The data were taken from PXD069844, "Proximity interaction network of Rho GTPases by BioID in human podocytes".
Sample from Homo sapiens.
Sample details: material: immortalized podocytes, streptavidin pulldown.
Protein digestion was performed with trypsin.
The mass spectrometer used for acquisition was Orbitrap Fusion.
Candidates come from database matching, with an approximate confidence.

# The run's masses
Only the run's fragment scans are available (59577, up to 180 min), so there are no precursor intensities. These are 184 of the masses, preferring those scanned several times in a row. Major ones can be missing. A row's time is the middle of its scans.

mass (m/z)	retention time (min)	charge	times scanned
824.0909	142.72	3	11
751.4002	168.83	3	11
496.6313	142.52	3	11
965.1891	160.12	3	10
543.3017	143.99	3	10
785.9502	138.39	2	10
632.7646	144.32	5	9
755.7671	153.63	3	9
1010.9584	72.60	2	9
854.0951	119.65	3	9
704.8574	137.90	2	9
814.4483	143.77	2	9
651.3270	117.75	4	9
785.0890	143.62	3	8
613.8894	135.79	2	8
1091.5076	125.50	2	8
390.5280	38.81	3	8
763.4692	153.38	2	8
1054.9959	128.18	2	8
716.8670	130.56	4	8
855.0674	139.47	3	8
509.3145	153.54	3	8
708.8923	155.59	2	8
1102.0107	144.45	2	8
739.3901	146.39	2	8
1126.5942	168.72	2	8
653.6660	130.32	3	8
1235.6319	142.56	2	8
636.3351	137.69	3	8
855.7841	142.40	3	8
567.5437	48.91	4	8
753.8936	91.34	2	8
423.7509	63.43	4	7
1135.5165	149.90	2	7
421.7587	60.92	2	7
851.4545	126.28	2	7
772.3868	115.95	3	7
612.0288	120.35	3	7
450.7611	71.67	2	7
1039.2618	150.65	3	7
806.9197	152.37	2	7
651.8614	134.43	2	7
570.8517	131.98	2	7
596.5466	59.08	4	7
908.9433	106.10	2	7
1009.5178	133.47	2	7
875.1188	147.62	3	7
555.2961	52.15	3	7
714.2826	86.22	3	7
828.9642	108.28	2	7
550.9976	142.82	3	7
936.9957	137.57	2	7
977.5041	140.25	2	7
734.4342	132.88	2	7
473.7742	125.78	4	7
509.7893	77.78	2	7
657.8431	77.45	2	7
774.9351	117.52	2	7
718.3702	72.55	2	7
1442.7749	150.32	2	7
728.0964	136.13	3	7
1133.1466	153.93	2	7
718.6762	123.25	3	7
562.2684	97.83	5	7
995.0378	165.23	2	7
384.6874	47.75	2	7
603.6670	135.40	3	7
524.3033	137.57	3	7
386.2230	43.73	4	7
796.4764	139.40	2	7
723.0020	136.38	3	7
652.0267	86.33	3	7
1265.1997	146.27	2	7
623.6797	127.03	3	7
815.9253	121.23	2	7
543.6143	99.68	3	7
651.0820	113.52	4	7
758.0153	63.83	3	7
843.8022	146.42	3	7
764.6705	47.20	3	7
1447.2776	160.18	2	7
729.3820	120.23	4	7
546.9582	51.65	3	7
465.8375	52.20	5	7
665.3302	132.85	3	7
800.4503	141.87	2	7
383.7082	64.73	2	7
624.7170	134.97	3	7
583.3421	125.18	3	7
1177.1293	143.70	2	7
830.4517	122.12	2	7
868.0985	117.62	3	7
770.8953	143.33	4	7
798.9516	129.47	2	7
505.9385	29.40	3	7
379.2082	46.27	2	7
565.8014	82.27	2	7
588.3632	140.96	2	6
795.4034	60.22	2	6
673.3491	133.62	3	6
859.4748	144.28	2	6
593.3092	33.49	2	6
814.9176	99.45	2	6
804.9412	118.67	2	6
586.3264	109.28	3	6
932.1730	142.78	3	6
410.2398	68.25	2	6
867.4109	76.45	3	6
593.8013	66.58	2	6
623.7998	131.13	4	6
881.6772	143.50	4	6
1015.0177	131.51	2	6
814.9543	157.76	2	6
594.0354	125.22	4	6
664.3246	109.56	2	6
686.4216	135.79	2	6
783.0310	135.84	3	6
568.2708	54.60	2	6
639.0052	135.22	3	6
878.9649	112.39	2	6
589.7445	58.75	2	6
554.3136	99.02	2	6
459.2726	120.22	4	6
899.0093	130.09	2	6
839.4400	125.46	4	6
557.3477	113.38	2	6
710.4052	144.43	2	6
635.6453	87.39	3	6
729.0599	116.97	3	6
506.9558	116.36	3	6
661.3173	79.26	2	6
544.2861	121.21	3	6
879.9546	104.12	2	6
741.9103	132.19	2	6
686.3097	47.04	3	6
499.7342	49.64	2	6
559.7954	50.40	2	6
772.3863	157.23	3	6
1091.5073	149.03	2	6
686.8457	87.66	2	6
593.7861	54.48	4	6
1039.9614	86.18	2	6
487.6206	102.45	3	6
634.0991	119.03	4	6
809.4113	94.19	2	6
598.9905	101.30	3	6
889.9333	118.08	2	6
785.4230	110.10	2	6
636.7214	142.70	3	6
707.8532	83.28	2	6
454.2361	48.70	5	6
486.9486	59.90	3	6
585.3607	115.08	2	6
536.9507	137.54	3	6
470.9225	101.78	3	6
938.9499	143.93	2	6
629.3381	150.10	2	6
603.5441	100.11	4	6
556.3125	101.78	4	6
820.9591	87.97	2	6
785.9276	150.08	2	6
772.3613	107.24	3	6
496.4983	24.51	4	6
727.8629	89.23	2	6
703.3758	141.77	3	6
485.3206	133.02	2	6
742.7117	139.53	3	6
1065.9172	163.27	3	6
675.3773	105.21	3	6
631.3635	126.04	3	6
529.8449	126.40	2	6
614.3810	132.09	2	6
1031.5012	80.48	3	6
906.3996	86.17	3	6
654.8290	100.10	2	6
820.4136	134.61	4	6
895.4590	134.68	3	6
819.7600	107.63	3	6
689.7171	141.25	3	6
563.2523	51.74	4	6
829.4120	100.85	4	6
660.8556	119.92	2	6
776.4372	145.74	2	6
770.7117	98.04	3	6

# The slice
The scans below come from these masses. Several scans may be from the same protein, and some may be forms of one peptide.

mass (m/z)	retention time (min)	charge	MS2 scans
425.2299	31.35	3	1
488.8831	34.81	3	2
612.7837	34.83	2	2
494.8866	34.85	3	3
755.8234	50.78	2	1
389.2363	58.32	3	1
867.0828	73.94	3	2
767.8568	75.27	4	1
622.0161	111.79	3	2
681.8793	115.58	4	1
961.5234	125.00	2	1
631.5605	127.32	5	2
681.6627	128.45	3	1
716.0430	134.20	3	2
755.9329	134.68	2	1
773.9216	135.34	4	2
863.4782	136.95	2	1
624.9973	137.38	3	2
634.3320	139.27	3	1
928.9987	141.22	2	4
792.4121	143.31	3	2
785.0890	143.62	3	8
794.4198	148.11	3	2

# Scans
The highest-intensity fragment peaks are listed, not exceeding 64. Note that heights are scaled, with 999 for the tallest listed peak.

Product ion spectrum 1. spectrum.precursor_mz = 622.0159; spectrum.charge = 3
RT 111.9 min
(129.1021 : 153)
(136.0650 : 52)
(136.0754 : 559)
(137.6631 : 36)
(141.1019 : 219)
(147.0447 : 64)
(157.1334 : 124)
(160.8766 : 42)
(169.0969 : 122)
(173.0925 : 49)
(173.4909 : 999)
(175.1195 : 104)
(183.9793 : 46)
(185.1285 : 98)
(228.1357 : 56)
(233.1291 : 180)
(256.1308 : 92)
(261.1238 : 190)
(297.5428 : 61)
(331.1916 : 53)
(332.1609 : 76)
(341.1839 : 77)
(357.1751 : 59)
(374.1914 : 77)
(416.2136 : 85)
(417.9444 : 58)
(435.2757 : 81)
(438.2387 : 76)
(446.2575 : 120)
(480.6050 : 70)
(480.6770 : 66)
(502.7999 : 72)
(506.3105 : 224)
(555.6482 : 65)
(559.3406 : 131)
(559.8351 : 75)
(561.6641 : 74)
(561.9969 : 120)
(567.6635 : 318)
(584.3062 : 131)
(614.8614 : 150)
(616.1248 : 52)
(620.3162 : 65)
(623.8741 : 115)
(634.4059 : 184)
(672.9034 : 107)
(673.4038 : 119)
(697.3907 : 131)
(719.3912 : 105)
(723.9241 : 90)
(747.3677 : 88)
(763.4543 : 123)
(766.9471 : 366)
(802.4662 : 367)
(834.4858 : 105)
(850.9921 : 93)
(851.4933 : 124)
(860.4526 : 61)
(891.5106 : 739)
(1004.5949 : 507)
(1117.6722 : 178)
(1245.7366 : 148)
Suggested sequence: YPASTVQILGAEKALFR
Match confidence: 0.99
Assignments: [(175.12, "y1 +R"), (435.28, "y3 +LF"), (506.31, "y4 +A"), (634.41, "y5 +K"), (763.45, "y6 +E"), (834.49, "y7 +A"), (891.51, "y8 +G"), (446.26, "y8(2+)"), (1004.59, "y9 +L"), (502.80, "y9(2+)"), (1117.67, "y10 +I"), (559.34, "y10(2+)"), (1245.74, "y11 +Q"), (672.90, "y12(2+) +V"), (766.95, "y14(2+) +ST"), (802.47, "y15(2+) +A"), (850.99, "y16(2+) +P"), (567.66, "y16(3+)"), (261.12, "b2 +YP"), (332.16, "b3 +A"), (747.37, "b7"), (860.45, "b8 +I"), (614.86, "y11-NH3(2+)"), (233.13, "a2"), (141.10, "internal-PA-CO"), (157.13, "internal-AL-CO"), (169.10, "internal-PA"), (185.13, "internal-AL"), (228.14, "internal-VQ"), (256.13, "internal-PAS"), (357.18, "internal-PAST"), (416.21, "internal-STVQ"), (584.31, "internal-PASTVQ"), (136.08, "imm. Y"), (673.40, "y12(2+) M+1"), (851.49, "y16(2+) M+1")]

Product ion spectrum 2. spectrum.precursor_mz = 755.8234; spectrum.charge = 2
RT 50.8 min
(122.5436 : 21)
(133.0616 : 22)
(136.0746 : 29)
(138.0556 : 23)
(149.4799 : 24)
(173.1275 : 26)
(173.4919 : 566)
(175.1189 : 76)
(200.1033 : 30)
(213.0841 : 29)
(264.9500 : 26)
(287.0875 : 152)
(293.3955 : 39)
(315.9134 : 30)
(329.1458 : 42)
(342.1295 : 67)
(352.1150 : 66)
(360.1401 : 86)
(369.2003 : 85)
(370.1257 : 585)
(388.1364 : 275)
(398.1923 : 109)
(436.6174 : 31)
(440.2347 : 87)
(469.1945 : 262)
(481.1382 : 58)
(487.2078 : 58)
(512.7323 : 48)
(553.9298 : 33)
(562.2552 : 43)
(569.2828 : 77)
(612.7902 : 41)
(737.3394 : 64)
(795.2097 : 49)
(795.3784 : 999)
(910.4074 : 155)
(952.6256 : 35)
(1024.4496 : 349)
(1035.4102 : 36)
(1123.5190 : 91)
Suggested sequence: [Formyl]-EETVNDPEEAGHR
Match confidence: 0.85
Lower-ranked matches: something unlisted (0.15)
Assignments: [(175.12, "y1 +R"), (369.20, "y3 +GH"), (440.23, "y4 +A"), (569.28, "y5 +E"), (795.38, "y7 +PE"), (398.19, "y7(2+)"), (910.41, "y8 +D"), (1024.45, "y9 +N"), (512.73, "y9(2+)"), (1123.52, "y10 +V"), (562.26, "y10(2+)"), (612.79, "y11(2+) +T"), (287.09, "b2 +[Formyl]-EE"), (388.14, "b3 +T"), (487.21, "b4 +V"), (370.13, "b3-H2O"), (469.19, "b4-H2O"), (360.14, "a3"), (329.15, "internal-VND"), (342.13, "internal-DPE")]

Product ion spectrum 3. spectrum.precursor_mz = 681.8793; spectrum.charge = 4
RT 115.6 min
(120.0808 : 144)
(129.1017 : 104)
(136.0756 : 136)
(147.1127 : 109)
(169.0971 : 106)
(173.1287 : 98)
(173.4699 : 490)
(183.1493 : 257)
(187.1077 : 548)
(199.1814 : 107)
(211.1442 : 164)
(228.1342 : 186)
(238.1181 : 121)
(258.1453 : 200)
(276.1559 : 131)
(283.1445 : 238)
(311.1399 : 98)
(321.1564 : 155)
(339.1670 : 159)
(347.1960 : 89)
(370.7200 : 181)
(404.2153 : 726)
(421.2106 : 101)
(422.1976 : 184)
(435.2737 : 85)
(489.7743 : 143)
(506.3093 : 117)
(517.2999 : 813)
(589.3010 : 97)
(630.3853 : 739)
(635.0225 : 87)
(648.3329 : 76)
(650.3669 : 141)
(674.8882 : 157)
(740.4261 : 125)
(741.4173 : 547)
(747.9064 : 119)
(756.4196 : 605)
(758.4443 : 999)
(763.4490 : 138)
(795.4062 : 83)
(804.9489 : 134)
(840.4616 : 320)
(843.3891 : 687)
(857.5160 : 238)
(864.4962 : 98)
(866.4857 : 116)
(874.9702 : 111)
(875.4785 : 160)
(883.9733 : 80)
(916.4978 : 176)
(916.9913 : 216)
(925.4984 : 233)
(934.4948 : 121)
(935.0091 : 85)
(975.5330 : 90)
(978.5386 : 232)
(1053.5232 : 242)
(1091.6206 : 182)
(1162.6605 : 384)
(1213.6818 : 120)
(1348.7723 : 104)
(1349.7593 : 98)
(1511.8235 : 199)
Suggested sequence: LIAHAGSLTNLAK[Carboxymethyl]YPASTVQILGAEK
Match confidence: 0.75
Lower-ranked matches: something unlisted (0.25)
Assignments: [(147.11, "y1 +K"), (276.16, "y2 +E"), (347.20, "y3 +A"), (404.22, "y4 +G"), (517.30, "y5 +L"), (630.39, "y6 +I"), (758.44, "y7 +Q"), (857.52, "y8 +V"), (1213.68, "y12"), (435.27, "b4"), (506.31, "b5 +A"), (650.37, "b7 +GS"), (763.45, "b8 +L"), (864.50, "b9 +T"), (978.54, "b10 +N"), (489.77, "b10(2+)"), (1091.62, "b11 +L"), (1162.66, "b12 +A"), (1348.77, "b13 +K[Carboxymethyl]"), (674.89, "b13(2+)"), (1511.82, "b14 +Y"), (756.42, "b14(2+)"), (804.95, "b15(2+) +P"), (840.46, "b16(2+) +A"), (883.97, "b17(2+) +S"), (934.49, "b18(2+) +T"), (129.10, "y1-H2O"), (258.15, "y2-H2O"), (740.43, "y7-H2O"), (741.42, "y7-NH3"), (370.72, "y7-H2O(2+)"), (747.91, "b14-NH3(2+)"), (874.97, "b17-H2O(2+)"), (925.50, "b18-H2O(2+)"), (975.53, "b19-NH3(2+)"), (199.18, "a2"), (169.10, "internal-PA"), (228.13, "internal-NL"), (421.21, "internal-AK[Carboxymethyl]Y"), (136.08, "imm. Y"), (875.48, "b17-H2O(2+) M+1")]

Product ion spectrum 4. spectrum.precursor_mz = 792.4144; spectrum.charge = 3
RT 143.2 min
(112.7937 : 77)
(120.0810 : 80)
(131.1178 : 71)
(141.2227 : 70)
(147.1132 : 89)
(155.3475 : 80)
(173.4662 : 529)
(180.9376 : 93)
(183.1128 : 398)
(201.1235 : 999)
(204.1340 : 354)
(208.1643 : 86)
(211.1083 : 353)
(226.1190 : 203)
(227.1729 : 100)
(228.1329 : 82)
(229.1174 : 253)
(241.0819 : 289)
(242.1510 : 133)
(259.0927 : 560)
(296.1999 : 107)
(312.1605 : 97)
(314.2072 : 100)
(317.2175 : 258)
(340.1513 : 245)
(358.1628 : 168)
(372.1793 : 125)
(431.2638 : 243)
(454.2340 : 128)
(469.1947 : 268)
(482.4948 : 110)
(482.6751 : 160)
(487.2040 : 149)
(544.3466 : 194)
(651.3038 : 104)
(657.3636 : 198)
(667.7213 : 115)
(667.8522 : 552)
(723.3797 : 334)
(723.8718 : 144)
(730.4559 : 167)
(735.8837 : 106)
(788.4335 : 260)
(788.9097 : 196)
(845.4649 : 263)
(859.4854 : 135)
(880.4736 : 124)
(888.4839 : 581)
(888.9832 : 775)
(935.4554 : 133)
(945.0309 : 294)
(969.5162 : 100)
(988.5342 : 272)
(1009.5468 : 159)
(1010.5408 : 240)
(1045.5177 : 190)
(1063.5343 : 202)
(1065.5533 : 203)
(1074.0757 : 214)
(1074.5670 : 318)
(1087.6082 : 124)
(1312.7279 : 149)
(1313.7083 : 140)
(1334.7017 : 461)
Suggested sequence: no confident match

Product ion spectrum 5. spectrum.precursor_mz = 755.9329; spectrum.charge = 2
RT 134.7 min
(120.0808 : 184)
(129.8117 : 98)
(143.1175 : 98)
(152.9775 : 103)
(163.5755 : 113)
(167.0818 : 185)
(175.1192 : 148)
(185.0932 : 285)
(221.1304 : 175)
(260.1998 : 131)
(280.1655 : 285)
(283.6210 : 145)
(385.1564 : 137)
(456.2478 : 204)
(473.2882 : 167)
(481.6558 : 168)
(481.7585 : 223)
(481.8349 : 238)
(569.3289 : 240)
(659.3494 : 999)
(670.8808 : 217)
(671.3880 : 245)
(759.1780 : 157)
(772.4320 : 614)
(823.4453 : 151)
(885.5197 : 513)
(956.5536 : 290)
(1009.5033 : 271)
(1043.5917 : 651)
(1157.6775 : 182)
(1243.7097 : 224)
Suggested sequence: VAPSLSALIGEAVGAR
Match confidence: 0.99
Assignments: [(175.12, "y1 +R"), (473.29, "y5"), (659.35, "y7 +GE"), (772.43, "y8 +I"), (885.52, "y9 +L"), (956.55, "y10 +A"), (1043.59, "y11 +S"), (1243.71, "y13 +SL"), (670.88, "y14(2+) +P"), (143.12, "a2"), (167.08, "internal-PS-H2O"), (185.09, "internal-PS"), (456.25, "internal-PSLSA"), (569.33, "internal-PSLSAL"), (671.39, "y14(2+) M+1")]

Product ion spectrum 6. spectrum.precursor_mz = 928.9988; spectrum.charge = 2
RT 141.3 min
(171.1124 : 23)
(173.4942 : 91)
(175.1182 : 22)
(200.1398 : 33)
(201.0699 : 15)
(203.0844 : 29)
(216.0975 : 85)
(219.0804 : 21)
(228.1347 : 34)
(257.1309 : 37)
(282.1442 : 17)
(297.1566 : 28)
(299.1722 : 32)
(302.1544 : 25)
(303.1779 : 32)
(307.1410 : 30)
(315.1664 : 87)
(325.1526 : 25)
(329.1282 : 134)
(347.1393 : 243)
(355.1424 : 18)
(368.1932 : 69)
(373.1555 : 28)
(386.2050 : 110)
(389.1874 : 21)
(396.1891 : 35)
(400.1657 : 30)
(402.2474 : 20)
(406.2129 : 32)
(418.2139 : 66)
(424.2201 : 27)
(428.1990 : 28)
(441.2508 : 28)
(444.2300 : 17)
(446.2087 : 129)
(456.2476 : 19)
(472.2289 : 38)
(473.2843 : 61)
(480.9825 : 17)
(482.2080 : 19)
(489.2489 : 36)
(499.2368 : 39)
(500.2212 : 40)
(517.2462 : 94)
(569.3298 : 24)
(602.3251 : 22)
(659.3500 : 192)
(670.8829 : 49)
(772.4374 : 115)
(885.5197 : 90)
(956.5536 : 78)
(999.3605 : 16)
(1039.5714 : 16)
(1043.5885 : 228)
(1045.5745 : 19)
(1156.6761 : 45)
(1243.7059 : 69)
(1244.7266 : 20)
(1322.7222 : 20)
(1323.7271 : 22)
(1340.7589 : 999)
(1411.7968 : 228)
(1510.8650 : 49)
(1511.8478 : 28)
Compared with scan 5, this peptide measures about 346.13 Da heavier. Shared peaks include scan 5's y5, y7, y8, y9, y10, y11, y13 and y14(2+).
Suggested sequence: MSQVAPSLSALIGEAVGAR
Match confidence: 0.99
Assignments: [(175.12, "y1 +R"), (303.18, "y3 +GA"), (402.25, "y4 +V"), (473.28, "y5 +A"), (602.33, "y6 +E"), (659.35, "y7 +G"), (772.44, "y8 +I"), (885.52, "y9 +L"), (956.55, "y10 +A"), (1043.59, "y11 +S"), (1156.68, "y12 +L"), (1243.71, "y13 +S"), (1340.76, "y14 +P"), (670.88, "y14(2+)"), (1411.80, "y15 +A"), (1510.87, "y16 +V"), (219.08, "b2 +MS"), (347.14, "b3 +Q"), (446.21, "b4 +V"), (517.25, "b5 +A"), (1323.73, "y14-NH3"), (201.07, "b2-H2O"), (329.13, "b3-H2O"), (428.20, "b4-H2O"), (499.24, "b5-H2O"), (500.22, "b5-NH3"), (418.21, "a4"), (489.25, "a5"), (171.11, "internal-VA"), (200.14, "internal-QV-CO"), (216.10, "internal-SQ"), (228.13, "internal-QV"), (297.16, "internal-SQV-H2O"), (299.17, "internal-QVA"), (315.17, "internal-SQV"), (386.21, "internal-SQVA"), (456.25, "internal-PSLSA"), (569.33, "internal-PSLSAL")]

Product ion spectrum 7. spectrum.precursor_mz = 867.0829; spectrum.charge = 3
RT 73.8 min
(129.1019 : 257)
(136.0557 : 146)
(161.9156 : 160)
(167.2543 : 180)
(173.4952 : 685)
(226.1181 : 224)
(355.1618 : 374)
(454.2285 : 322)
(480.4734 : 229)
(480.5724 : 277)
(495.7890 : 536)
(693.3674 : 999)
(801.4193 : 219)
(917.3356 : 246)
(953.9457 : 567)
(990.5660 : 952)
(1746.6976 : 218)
Suggested sequence: [Gln->pyro-Glu]-QKPQEVPQENGM[Oxidation]EDPSISFSKPK
Match confidence: 0.60
Lower-ranked matches: something unlisted (0.40)
Assignments: [(990.57, "y9"), (495.79, "y9(2+)"), (693.37, "b6"), (953.95, "b17(2+)"), (129.10, "y1-H2O"), (226.12, "internal-PQ"), (355.16, "internal-PQE"), (454.23, "internal-PQEV")]

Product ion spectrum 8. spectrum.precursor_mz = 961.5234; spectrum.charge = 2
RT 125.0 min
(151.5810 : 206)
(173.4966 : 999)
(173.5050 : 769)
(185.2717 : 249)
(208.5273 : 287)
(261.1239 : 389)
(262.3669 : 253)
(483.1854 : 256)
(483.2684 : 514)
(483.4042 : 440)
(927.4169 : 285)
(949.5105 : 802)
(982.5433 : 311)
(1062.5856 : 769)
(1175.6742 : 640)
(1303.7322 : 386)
Suggested sequence: YPASTVQILGAEK[Carboxymethyl]ALFR
Match confidence: 0.35
Lower-ranked matches: something unlisted (0.65)
Assignments: [(949.51, "y8"), (1062.59, "y9 +L"), (1175.67, "y10 +I"), (1303.73, "y11 +Q"), (261.12, "b2 +YP")]

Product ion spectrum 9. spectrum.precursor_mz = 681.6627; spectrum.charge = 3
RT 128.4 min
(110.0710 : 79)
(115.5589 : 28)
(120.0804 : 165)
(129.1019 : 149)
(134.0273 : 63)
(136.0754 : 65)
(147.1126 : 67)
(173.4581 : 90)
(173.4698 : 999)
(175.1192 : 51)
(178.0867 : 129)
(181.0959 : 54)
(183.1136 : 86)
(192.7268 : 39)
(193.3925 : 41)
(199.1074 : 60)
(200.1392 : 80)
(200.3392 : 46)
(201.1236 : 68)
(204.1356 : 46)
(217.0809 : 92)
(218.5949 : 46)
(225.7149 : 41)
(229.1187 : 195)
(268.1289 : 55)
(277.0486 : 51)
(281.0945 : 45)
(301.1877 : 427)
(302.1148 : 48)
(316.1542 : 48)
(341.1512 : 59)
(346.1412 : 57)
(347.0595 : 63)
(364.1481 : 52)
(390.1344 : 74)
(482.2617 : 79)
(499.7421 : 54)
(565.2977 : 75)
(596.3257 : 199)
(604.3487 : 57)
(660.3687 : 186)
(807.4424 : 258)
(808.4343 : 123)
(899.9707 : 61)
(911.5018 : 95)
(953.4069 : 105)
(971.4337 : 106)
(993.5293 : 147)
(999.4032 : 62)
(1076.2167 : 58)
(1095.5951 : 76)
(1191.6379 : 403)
Suggested sequence: IDC[Carboxymethyl]FSEVPTSVFGEK[Carboxymethyl]LR
Match confidence: 0.35
Lower-ranked matches: something unlisted (0.65)
Assignments: [(175.12, "y1 +R"), (660.37, "y5"), (807.44, "y6 +F"), (993.53, "y8 +SV"), (1191.64, "y10 +PT"), (596.33, "y10(2+)"), (229.12, "b2 +ID"), (390.13, "b3 +C[Carboxymethyl]"), (201.12, "a2"), (346.14, "internal-FSE-H2O"), (364.15, "internal-FSE"), (120.08, "imm. F")]

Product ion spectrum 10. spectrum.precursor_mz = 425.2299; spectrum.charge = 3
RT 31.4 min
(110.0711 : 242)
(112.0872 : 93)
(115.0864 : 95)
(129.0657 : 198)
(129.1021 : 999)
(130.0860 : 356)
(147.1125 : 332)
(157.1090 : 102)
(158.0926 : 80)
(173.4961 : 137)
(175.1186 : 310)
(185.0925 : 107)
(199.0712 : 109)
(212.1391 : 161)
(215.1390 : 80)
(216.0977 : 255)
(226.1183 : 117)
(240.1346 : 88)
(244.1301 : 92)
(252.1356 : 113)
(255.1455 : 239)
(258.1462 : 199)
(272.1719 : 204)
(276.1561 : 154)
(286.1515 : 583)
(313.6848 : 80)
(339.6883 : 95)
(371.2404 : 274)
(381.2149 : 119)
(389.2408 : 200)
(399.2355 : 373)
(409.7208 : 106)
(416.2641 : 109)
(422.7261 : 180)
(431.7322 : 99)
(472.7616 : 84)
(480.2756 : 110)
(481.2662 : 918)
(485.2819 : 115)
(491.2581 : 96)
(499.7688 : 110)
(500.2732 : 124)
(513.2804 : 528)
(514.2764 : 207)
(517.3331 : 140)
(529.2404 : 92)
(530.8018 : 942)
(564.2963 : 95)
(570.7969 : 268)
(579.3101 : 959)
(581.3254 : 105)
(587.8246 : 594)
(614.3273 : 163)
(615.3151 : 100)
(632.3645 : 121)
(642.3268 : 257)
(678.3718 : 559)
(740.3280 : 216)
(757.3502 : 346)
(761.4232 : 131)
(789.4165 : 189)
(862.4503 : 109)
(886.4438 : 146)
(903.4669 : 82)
Suggested sequence: RELNEDKLEK
Match confidence: 0.99
Assignments: [(147.11, "y1 +K"), (276.16, "y2 +E"), (389.24, "y3 +L"), (517.33, "y4 +K"), (632.36, "y5 +D"), (286.15, "b2 +RE"), (399.24, "b3 +L"), (513.28, "b4 +N"), (642.33, "b5 +E"), (757.35, "b6 +D"), (499.77, "b8(2+) +KL"), (564.30, "b9(2+) +E"), (129.10, "y1-H2O"), (130.09, "y1-NH3"), (258.15, "y2-H2O"), (740.33, "b6-NH3"), (491.26, "b8-NH3(2+)"), (371.24, "a3"), (485.28, "a4"), (614.33, "a5"), (112.09, "imm. R-NH3"), (500.27, "b8(2+) M+1")]

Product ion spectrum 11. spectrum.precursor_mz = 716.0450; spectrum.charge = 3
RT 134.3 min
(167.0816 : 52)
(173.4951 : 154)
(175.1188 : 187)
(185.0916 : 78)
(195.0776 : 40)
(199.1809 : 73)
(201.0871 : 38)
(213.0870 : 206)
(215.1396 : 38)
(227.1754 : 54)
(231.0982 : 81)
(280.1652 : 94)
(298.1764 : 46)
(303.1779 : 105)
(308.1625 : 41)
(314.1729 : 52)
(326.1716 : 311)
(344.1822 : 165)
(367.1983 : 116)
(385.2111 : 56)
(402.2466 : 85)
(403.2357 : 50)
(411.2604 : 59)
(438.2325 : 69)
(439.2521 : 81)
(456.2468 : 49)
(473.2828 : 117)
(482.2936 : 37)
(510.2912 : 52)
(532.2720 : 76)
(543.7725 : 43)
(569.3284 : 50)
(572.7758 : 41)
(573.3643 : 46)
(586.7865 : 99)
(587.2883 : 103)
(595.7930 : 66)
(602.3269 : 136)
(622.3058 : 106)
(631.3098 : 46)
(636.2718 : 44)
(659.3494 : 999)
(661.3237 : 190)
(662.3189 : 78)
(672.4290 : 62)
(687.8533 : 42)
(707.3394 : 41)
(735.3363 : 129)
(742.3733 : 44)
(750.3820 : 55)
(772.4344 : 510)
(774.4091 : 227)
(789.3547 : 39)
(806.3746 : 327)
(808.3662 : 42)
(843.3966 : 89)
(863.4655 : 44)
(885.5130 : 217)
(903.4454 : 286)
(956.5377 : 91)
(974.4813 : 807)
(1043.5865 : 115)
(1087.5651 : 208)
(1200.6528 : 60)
Relative to scan 6, this peptide measures about 289.13 Da heavier. The peaks in common include scan 6's y3, y4, y5, y6, y7, y8, y9 and y11. Shifted by that mass: scan 6's b3 to 636.27 (b5 here), b4 to 735.34 (b6 here), b5 to 806.37 (b7 here).
Suggested sequence: SK[Carboxymethyl]M[Oxidation]SQVAPSLSALIGEAVGAR
Match confidence: 0.70
Lower-ranked matches: something unlisted (0.30)
Assignments: [(175.12, "y1 +R"), (303.18, "y3 +GA"), (402.25, "y4 +V"), (473.28, "y5 +A"), (602.33, "y6 +E"), (659.35, "y7 +G"), (772.43, "y8 +I"), (885.51, "y9 +L"), (1043.59, "y11 +SA"), (636.27, "b5"), (735.34, "b6 +V"), (806.37, "b7 +A"), (595.79, "b11(2+)"), (631.31, "b12(2+) +A"), (687.85, "b13(2+) +L"), (742.37, "b7-CH4SO"), (789.35, "b7-NH3"), (586.79, "b11-H2O(2+)"), (622.31, "b12-H2O(2+)"), (707.34, "a6"), (167.08, "internal-PS-H2O"), (185.09, "internal-PS"), (199.18, "internal-LI-CO"), (201.09, "internal-EA"), (227.18, "internal-LI"), (280.17, "internal-PSL-H2O"), (298.18, "internal-PSL"), (385.21, "internal-PSLS"), (456.25, "internal-PSLSA"), (569.33, "internal-PSLSAL"), (587.29, "b11-H2O(2+) M+1")]

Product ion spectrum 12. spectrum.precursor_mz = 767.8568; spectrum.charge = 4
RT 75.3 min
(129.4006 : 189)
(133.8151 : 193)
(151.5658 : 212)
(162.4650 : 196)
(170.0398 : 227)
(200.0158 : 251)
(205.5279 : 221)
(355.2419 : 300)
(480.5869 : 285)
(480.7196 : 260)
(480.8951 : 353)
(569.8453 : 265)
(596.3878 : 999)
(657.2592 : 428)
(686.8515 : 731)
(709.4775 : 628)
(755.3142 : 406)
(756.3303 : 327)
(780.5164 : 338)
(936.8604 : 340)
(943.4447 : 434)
Suggested sequence: RLAALALASSENSSSTPEEC[Carboxymethyl]EEM[Oxidation]SEKPK
Match confidence: 0.60
Lower-ranked matches: something unlisted (0.40)
Assignments: [(755.31, "y12(2+)"), (596.39, "b6"), (709.48, "b7 +L"), (355.24, "b7(2+)"), (780.52, "b8 +A")]

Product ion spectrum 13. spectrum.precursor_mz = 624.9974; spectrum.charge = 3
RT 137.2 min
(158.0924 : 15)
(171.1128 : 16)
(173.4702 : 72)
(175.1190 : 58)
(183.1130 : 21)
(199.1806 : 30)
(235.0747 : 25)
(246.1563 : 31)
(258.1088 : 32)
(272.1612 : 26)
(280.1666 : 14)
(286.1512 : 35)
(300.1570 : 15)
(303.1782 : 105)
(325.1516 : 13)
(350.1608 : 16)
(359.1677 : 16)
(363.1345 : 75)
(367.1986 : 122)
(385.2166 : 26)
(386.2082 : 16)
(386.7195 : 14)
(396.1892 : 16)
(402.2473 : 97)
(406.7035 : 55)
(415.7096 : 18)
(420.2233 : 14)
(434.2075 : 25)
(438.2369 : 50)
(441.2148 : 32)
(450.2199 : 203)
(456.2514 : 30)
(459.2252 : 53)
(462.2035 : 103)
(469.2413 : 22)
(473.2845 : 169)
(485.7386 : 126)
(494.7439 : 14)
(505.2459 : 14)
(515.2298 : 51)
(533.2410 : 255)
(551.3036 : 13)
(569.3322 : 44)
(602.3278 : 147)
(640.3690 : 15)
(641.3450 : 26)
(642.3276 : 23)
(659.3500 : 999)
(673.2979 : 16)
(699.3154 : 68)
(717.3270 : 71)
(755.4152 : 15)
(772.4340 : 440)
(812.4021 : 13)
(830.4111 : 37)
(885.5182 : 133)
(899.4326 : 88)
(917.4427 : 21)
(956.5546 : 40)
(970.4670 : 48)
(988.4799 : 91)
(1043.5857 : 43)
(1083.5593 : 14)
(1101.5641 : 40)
Compared with scan 6, this peptide measures about 15.99 Da heavier. Recurring here: scan 6's y4, y5, y6, y7, y8, y9, y10 and y11. Moved by the same mass: scan 6's b2 to 235.07, b3 to 363.13, b4 to 462.20, b5 to 533.24.
Suggested sequence: M[Oxidation]SQVAPSLSALIGEAVGAR
Match confidence: 0.99
Assignments: [(175.12, "y1 +R"), (246.16, "y2 +A"), (303.18, "y3 +G"), (402.25, "y4 +V"), (473.28, "y5 +A"), (602.33, "y6 +E"), (659.35, "y7 +G"), (772.43, "y8 +I"), (386.72, "y8(2+)"), (885.52, "y9 +L"), (956.55, "y10 +A"), (1043.59, "y11 +S"), (235.07, "b2 +M[Oxidation]S"), (363.13, "b3 +Q"), (462.20, "b4 +V"), (533.24, "b5 +A"), (717.33, "b7 +PS"), (830.41, "b8 +L"), (917.44, "b9 +S"), (988.48, "b10 +A"), (1101.56, "b11 +L"), (158.09, "y1-NH3"), (286.15, "y3-NH3"), (385.22, "y4-NH3"), (641.35, "y7-H2O"), (642.33, "y7-NH3"), (469.24, "b5-CH4SO"), (515.23, "b5-H2O"), (699.32, "b7-H2O"), (812.40, "b8-H2O"), (899.43, "b9-H2O"), (970.47, "b10-H2O"), (1083.56, "b11-H2O"), (434.21, "a4"), (505.25, "a5"), (171.11, "internal-VA"), (258.11, "internal-GEA"), (272.16, "internal-LSA"), (300.16, "internal-IGE"), (569.33, "internal-PSLSAL")]

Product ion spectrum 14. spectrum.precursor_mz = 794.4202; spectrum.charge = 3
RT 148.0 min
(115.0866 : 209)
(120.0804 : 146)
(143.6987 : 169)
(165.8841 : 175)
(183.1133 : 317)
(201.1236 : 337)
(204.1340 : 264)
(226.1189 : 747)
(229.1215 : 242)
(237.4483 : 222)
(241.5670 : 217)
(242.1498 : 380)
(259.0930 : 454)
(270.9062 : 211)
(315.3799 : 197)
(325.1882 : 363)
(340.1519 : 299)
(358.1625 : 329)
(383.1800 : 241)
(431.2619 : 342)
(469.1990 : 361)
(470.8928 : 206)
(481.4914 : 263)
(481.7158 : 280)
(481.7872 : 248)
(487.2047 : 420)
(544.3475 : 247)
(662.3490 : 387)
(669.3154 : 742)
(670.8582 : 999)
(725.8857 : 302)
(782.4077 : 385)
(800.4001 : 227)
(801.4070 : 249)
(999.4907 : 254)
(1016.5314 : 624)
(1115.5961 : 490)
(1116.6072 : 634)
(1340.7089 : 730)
Suggested sequence: EVEEISLLQPQVEES[Formyl]VLNLGK
Match confidence: 0.85
Lower-ranked matches: something unlisted (0.15)
Assignments: [(204.13, "y2 +GK"), (431.26, "y4 +NL"), (544.35, "y5 +L"), (1016.53, "y9"), (1115.60, "y10 +V"), (1340.71, "y12 +PQ"), (670.86, "y12(2+)"), (229.12, "b2 +EV"), (358.16, "b3 +E"), (487.20, "b4 +E"), (800.40, "b7 +ISL"), (662.35, "y12-NH3(2+)"), (725.89, "y13-H2O(2+)"), (340.15, "b3-H2O"), (469.20, "b4-H2O"), (669.32, "b6-H2O"), (201.12, "a2"), (226.12, "internal-QP"), (242.15, "internal-LQ"), (259.09, "internal-EE"), (325.19, "internal-PQV"), (1116.61, "y10 M+1")]

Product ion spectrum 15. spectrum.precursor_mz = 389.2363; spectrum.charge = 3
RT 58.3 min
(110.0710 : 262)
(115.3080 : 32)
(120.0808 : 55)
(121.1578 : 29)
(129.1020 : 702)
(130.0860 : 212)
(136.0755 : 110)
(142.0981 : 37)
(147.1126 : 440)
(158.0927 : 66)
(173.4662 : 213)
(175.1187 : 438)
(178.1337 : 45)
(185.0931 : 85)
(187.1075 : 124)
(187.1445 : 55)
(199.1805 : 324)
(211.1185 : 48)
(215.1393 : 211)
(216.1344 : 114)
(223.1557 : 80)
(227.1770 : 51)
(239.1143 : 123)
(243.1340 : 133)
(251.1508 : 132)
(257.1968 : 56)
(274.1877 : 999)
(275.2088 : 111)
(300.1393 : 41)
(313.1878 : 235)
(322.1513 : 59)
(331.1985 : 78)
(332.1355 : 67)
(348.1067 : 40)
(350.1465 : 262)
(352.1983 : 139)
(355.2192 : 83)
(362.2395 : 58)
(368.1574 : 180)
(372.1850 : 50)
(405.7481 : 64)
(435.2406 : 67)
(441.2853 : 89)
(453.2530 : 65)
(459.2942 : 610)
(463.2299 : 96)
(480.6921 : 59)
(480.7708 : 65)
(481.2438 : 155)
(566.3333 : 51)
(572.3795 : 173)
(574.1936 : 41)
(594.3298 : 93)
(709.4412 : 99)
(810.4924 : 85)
Suggested sequence: LLETHLPSKK
Match confidence: 0.99
Assignments: [(147.11, "y1 +K"), (275.21, "y2 +K"), (362.24, "y3 +S"), (459.29, "y4 +P"), (572.38, "y5 +L"), (709.44, "y6 +H"), (355.22, "y6(2+)"), (810.49, "y7 +T"), (405.75, "y7(2+)"), (227.18, "b2 +LL"), (594.33, "b5 +ETH"), (129.10, "y1-H2O"), (130.09, "y1-NH3"), (257.20, "y2-H2O"), (441.29, "y4-H2O"), (199.18, "a2"), (566.33, "a5"), (313.19, "internal-PSK"), (350.15, "internal-ETH-H2O"), (352.20, "internal-THL"), (368.16, "internal-ETH"), (435.24, "internal-HLPS"), (481.24, "internal-LETH"), (110.07, "imm. H")]

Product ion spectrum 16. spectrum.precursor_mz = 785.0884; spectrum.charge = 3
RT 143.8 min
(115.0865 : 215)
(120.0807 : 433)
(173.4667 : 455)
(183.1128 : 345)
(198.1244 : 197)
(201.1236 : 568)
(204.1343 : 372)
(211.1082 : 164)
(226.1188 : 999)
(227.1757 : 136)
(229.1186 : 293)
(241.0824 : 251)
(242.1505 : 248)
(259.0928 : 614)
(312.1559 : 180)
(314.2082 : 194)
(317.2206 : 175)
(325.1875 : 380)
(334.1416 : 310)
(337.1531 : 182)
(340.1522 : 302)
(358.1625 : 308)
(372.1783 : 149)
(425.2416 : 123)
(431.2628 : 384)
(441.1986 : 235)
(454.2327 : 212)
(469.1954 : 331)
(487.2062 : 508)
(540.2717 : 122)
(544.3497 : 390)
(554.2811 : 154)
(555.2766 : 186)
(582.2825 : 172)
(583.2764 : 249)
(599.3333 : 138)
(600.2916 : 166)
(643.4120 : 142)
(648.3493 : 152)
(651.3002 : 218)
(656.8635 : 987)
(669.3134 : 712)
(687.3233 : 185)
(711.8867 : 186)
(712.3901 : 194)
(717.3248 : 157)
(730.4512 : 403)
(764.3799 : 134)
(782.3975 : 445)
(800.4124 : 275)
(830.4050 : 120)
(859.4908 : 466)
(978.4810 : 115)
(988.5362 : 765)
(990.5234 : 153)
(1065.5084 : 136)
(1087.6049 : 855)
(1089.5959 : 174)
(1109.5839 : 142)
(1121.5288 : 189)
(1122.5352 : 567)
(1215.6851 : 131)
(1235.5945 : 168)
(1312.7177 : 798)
Compared with scan 14, this peptide measures about 28.00 Da lighter. The peaks in common include that scan's b2, b3, b4, b7, y2, y4 and y5. Moved by the same mass, divided by the ion's charge: scan 14's y9 to 988.54, y10 to 1087.60, y12 to 1312.72, y12(2+) to 656.86.
Suggested sequence: EVEEISLLQPQVEESVLNLGK
Match confidence: 0.99
Assignments: [(204.13, "y2 +GK"), (317.22, "y3 +L"), (431.26, "y4 +N"), (544.35, "y5 +L"), (643.41, "y6 +V"), (730.45, "y7 +S"), (859.49, "y8 +E"), (988.54, "y9 +E"), (1087.60, "y10 +V"), (1312.72, "y12 +PQ"), (656.86, "y12(2+)"), (229.12, "b2 +EV"), (358.16, "b3 +E"), (487.21, "b4 +E"), (600.29, "b5 +I"), (687.32, "b6 +S"), (800.41, "b7 +L"), (599.33, "y11-H2O(2+)"), (648.35, "y12-NH3(2+)"), (711.89, "y13-H2O(2+)"), (211.11, "b2-H2O"), (340.15, "b3-H2O"), (469.20, "b4-H2O"), (582.28, "b5-H2O"), (669.31, "b6-H2O"), (782.40, "b7-H2O"), (201.12, "a2"), (198.12, "internal-QP-CO"), (226.12, "internal-QP"), (227.18, "internal-LL"), (241.08, "internal-EE-H2O"), (242.15, "internal-LQ"), (259.09, "internal-EE"), (314.21, "internal-ISL"), (325.19, "internal-PQV"), (372.18, "internal-EEI"), (454.23, "internal-PQVE"), (583.28, "internal-PQVEE"), (712.39, "y13-H2O(2+) M+1")]

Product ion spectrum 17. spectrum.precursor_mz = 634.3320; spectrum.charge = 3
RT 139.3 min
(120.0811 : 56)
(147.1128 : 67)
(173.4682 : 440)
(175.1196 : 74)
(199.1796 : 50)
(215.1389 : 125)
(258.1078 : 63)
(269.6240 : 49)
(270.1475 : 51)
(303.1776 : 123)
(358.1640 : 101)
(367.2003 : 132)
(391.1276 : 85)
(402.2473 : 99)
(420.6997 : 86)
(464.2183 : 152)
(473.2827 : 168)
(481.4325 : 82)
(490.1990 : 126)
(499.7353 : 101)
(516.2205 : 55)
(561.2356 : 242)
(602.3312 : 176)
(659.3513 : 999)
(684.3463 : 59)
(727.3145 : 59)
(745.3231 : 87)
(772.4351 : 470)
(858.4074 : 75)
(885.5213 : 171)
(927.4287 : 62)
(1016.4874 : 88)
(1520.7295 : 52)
Against scan 13, the neutral mass is about 28.00 Da heavier. Shared peaks include that scan's y1, y3, y4, y5, y6, y7, y8 and y9. Shifted by that mass: that scan's b3 to 391.13, b4 to 490.20, b5 to 561.24, b7 to 745.32, b8 to 858.41.
Suggested sequence: [Formyl]-M[Oxidation]SQVAPSLSALIGEAVGAR
Match confidence: 0.70
Lower-ranked matches: M[Oxidation]S[Formyl]QVAPSLSALIGEAVGAR (0.20); something unlisted (0.10)
These differ only in where the modification sits.
Assignments (best match): [(175.12, "y1 +R"), (303.18, "y3 +GA"), (402.25, "y4 +V"), (473.28, "y5 +A"), (602.33, "y6 +E"), (659.35, "y7 +G"), (772.44, "y8 +I"), (885.52, "y9 +L"), (391.13, "b3 +[Formyl]-M[Oxidation]SQ"), (490.20, "b4 +V"), (561.24, "b5 +A"), (745.32, "b7 +PS"), (858.41, "b8 +L"), (1016.49, "b10 +SA"), (727.31, "b7-H2O"), (927.43, "b9-H2O"), (258.11, "internal-GEA")]

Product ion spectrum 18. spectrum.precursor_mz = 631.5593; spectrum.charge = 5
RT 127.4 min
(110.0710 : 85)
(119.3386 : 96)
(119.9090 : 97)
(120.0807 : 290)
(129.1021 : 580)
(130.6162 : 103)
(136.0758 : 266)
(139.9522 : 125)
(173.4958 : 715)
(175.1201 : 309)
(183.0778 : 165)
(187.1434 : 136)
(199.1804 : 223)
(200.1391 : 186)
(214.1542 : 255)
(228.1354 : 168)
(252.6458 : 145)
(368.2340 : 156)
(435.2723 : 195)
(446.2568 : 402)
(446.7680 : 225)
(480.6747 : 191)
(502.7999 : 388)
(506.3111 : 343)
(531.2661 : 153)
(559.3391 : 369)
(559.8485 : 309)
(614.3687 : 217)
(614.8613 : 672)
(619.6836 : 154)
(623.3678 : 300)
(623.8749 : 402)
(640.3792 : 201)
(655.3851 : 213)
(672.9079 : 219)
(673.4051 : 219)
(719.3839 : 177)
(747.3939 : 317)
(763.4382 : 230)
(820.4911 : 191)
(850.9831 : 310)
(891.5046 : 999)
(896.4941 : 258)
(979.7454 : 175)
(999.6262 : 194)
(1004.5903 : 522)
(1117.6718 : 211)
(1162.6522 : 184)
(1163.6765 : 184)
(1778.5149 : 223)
Compared with scan 1, the neutral mass is about 1289.73 Da heavier. Shared peaks include scan 1's y8, y8(2+), y9, y9(2+), y10, y10(2+), y12(2+) and y16(2+).
Suggested sequence: LIAHAGSLTNLAKYPASTVQILGAEKALFR
Match confidence: 0.90
Assignments: [(175.12, "y1 +R"), (891.50, "y8"), (446.26, "y8(2+)"), (1004.59, "y9 +L"), (502.80, "y9(2+)"), (1117.67, "y10 +I"), (559.34, "y10(2+)"), (623.37, "y11(2+) +Q"), (672.91, "y12(2+) +V"), (850.98, "y16(2+)"), (435.27, "b4"), (506.31, "b5 +A"), (763.44, "b8 +GSL"), (1162.65, "b12"), (614.37, "y11-H2O(2+)"), (614.86, "y11-NH3(2+)"), (896.49, "b18-H2O(2+)"), (199.18, "a2"), (200.14, "internal-AK"), (228.14, "internal-NL"), (110.07, "imm. H"), (120.08, "imm. F"), (136.08, "imm. Y"), (623.87, "y11(2+) M+1"), (673.41, "y12(2+) M+1")]

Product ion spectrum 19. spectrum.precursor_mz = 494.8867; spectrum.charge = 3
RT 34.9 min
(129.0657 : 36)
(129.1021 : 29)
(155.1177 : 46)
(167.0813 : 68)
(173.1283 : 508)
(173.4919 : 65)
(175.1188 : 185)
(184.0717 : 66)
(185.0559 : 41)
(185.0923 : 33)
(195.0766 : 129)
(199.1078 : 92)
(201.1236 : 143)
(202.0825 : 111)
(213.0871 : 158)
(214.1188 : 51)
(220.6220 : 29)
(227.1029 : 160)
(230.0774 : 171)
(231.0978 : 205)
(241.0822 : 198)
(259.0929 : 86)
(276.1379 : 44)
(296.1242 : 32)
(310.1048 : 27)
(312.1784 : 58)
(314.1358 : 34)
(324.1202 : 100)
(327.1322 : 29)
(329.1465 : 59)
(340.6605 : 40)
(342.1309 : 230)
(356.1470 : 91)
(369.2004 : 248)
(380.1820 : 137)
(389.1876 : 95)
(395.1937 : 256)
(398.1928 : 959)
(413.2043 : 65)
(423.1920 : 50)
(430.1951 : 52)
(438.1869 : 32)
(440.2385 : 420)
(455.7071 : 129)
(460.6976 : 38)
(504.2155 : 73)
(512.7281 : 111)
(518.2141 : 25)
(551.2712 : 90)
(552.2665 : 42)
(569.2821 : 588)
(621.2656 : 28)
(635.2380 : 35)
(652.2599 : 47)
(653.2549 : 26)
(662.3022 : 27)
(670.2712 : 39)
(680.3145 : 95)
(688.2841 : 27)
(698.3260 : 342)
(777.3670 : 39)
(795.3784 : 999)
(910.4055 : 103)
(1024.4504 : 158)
Relative to scan 2, the neutral mass is about 27.99 Da lighter. The peaks in common include scan 2's y3, y4, y5, y7, y7(2+), y8, y9 and y9(2+). Moved by the same mass: that scan's b2 to 259.09.
Suggested sequence: EETVNDPEEAGHR
Match confidence: 0.99
Assignments: [(175.12, "y1 +R"), (312.18, "y2 +H"), (369.20, "y3 +G"), (440.24, "y4 +A"), (220.62, "y4(2+)"), (569.28, "y5 +E"), (698.33, "y6 +E"), (795.38, "y7 +P"), (398.19, "y7(2+)"), (910.41, "y8 +D"), (455.71, "y8(2+)"), (1024.45, "y9 +N"), (512.73, "y9(2+)"), (259.09, "b2 +EE"), (688.28, "b6"), (551.27, "y5-H2O"), (276.14, "y5-H2O(2+)"), (680.31, "y6-H2O"), (340.66, "y6-H2O(2+)"), (777.37, "y7-H2O"), (389.19, "y7-H2O(2+)"), (504.22, "y9-NH3(2+)"), (241.08, "b2-H2O"), (342.13, "b3-H2O"), (670.27, "b6-H2O"), (231.10, "a2"), (129.07, "internal-AG"), (173.13, "internal-TV-CO"), (185.09, "internal-DP-CO"), (199.11, "internal-PE-CO"), (201.12, "internal-TV"), (202.08, "internal-ND-CO"), (213.09, "internal-DP"), (214.12, "internal-VN"), (227.10, "internal-PE"), (230.08, "internal-ND"), (327.13, "internal-NDP"), (329.15, "internal-VND"), (356.15, "internal-PEE"), (430.20, "internal-TVND"), (621.27, "internal-PEEAGH")]

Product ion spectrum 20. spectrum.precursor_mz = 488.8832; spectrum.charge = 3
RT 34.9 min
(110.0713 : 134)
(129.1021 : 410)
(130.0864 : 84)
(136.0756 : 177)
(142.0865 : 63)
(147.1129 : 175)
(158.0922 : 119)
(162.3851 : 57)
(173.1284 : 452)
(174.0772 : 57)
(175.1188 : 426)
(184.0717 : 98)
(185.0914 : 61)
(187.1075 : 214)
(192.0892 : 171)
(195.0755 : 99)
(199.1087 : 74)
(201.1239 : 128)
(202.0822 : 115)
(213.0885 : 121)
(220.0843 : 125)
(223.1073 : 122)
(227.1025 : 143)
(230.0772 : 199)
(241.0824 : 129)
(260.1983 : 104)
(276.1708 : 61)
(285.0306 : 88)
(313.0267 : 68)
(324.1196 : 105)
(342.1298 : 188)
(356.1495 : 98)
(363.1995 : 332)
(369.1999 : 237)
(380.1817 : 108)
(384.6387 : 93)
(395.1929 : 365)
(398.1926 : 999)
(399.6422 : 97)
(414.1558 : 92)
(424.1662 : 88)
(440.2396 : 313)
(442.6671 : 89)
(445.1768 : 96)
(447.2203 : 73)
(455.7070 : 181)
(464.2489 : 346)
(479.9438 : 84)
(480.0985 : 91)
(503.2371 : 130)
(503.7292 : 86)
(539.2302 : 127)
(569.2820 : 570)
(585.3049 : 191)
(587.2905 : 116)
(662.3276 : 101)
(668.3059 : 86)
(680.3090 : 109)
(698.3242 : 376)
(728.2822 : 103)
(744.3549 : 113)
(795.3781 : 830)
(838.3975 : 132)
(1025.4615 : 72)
Suggested sequence: EET[Dehydrated]VNDPEEAGHR
Match confidence: 0.40
Lower-ranked matches: EE[Dehydrated]TVNDPEEAGHR (0.30); E[Dehydrated]ETVNDPEEAGHR (0.10); EETVND[Dehydrated]PEEAGHR (0.05)
These differ only in where the modification sits.
Assignments (best match): [(175.12, "y1 +R"), (369.20, "y3 +GH"), (440.24, "y4 +A"), (569.28, "y5 +E"), (698.32, "y6 +E"), (795.38, "y7 +P"), (398.19, "y7(2+)"), (455.71, "y8(2+) +D"), (668.31, "y12(2+)"), (342.13, "b3 +EET[Dehydrated]"), (158.09, "y1-NH3"), (680.31, "y6-H2O"), (503.73, "y9-H2O(2+)"), (241.08, "b2-H2O"), (324.12, "b3-H2O"), (185.09, "internal-ET[Dehydrated]-CO"), (195.08, "internal-ET[Dehydrated]-H2O"), (199.11, "internal-PE-CO"), (202.08, "internal-ND-CO"), (213.09, "internal-ET[Dehydrated]"), (227.10, "internal-PE"), (230.08, "internal-ND"), (356.15, "internal-PEE"), (110.07, "imm. H")]

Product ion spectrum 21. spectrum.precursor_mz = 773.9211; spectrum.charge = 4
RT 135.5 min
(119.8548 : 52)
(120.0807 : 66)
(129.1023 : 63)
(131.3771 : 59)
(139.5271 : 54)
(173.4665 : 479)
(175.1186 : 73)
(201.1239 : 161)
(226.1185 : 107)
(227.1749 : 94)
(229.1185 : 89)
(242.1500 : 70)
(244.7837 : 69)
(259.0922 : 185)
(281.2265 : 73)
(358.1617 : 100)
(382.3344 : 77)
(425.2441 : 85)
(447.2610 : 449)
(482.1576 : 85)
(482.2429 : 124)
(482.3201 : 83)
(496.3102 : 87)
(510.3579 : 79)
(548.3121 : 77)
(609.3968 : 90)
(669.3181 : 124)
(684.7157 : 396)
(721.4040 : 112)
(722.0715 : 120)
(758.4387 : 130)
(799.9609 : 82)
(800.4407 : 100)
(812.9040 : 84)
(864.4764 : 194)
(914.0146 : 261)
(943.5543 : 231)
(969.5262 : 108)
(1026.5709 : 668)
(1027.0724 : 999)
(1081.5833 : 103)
Compared with scan 16, the neutral mass is about 739.41 Da heavier. Shared peaks include scan 16's b2 and b3. Shifted by that mass, divided by the ion's charge: that scan's y2 to 943.55 (y8 here), y12(2+) to 1026.57 (y18(2+) here).
Suggested sequence: EVEEISLLQPQVEESVLNLGKFHSIVR
Match confidence: 0.90
Assignments: [(175.12, "y1 +R"), (758.44, "y6"), (943.55, "y8 +GK"), (799.96, "y14(2+)"), (864.48, "y15(2+) +E"), (914.01, "y16(2+) +V"), (1026.57, "y18(2+) +PQ"), (684.72, "y18(3+)"), (229.12, "b2 +EV"), (358.16, "b3 +E"), (969.53, "y17-NH3(2+)"), (1081.58, "y19-H2O(2+)"), (669.32, "b6-H2O"), (201.12, "a2"), (226.12, "internal-QP"), (227.17, "internal-LL"), (242.15, "internal-LQ"), (259.09, "internal-EE"), (120.08, "imm. F"), (1027.07, "y18(2+) M+1")]

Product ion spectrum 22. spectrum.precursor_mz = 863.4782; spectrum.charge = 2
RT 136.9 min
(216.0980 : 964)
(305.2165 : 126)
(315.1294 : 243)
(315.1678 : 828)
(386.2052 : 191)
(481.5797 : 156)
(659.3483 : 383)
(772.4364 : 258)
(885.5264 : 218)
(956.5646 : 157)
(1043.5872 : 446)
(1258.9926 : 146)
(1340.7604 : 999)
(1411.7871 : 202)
Relative to scan 6, this peptide measures about 131.04 Da lighter. The peaks in common include scan 6's y7, y8, y9, y10, y11, y14 and y15. Moved by the same mass: scan 6's b3 to 216.10 (b2 here), b4 to 315.17 (b3 here), b5 to 386.21 (b4 here).
Suggested sequence: SQVAPSLSALIGEAVGAR
Match confidence: 0.90
Assignments: [(659.35, "y7"), (772.44, "y8 +I"), (885.53, "y9 +L"), (956.56, "y10 +A"), (1043.59, "y11 +S"), (1340.76, "y14 +PSL"), (1411.79, "y15 +A"), (216.10, "b2 +SQ"), (315.17, "b3 +V"), (386.21, "b4 +A")]

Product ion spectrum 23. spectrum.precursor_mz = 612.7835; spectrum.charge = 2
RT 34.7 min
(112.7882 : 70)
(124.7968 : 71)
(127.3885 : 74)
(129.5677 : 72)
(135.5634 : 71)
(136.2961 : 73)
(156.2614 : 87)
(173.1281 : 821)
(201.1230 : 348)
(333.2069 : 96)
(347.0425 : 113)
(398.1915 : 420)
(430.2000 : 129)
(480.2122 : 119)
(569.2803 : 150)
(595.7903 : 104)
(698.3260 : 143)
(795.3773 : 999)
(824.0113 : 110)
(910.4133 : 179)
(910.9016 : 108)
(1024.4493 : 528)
Relative to scan 19, the neutral mass is about 258.09 Da lighter. Recurring here: that scan's y5, y6, y7, y7(2+), y8 and y9. Shifted by that mass: that scan's b6 to 430.20 (b4 here).
Suggested sequence: TVNDPEEAGHR
Match confidence: 0.99
Assignments: [(569.28, "y5"), (698.33, "y6 +E"), (795.38, "y7 +P"), (398.19, "y7(2+)"), (910.41, "y8 +D"), (1024.45, "y9 +N"), (201.12, "b2 +TV"), (430.20, "b4 +ND"), (173.13, "a2")]

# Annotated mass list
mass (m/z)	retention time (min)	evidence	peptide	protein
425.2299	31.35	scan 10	RELNEDKLEK	NOP56
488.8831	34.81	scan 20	EET[Dehydrated]VNDPEEAGHR (site uncertain)	NOP56
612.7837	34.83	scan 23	TVNDPEEAGHR	NOP56
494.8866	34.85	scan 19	EETVNDPEEAGHR	NOP56
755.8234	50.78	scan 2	[Formyl]-EETVNDPEEAGHR	NOP56
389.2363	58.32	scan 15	LLETHLPSKK	NOP56
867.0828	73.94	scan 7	[Gln->pyro-Glu]-QKPQEVPQENGM[Oxidation]EDPSISFSKPK (uncertain)	NOP56, if the peptide is right
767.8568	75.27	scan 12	RLAALALASSENSSSTPEEC[Carboxymethyl]EEM[Oxidation]SEKPK (uncertain)	NOP56, if the peptide is right
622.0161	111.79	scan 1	YPASTVQILGAEKALFR	NOP56
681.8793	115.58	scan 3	LIAHAGSLTNLAK[Carboxymethyl]YPASTVQILGAEK (uncertain)	NOP56, if the peptide is right
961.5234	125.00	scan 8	YPASTVQILGAEK[Carboxymethyl]ALFR (only a guess)	NOP56, if the peptide is right
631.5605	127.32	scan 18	LIAHAGSLTNLAKYPASTVQILGAEKALFR	NOP56
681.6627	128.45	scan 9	IDC[Carboxymethyl]FSEVPTSVFGEK[Carboxymethyl]LR (only a guess)	NOP56, if the peptide is right
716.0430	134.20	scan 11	SK[Carboxymethyl]M[Oxidation]SQVAPSLSALIGEAVGAR (uncertain)	NOP56, if the peptide is right
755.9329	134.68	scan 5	VAPSLSALIGEAVGAR	NOP56
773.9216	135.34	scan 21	EVEEISLLQPQVEESVLNLGKFHSIVR	NOP56
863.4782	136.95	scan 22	SQVAPSLSALIGEAVGAR	NOP56
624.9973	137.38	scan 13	M[Oxidation]SQVAPSLSALIGEAVGAR	NOP56
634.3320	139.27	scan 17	[Formyl]-M[Oxidation]SQVAPSLSALIGEAVGAR (site uncertain)	NOP56
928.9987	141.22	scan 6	MSQVAPSLSALIGEAVGAR	NOP56
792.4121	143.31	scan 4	unknown	-
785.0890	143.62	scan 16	EVEEISLLQPQVEESVLNLGK	NOP56
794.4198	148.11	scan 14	EVEEISLLQPQVEES[Formyl]VLNLGK	NOP56

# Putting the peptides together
- Scans 1, 2, 5, 6, 10, 13, 14, 15, 16, 17, 18, 19, 20, 21, 22 and 23: 11 peptides of Nucleolar protein 56 (NOP56, O00567). These scans cover residues 21-47, 79-88, 221-230, 289-337 and 541-553 of its 594 residues. Scans 3, 7, 8, 9, 11 and 12 may belong here too.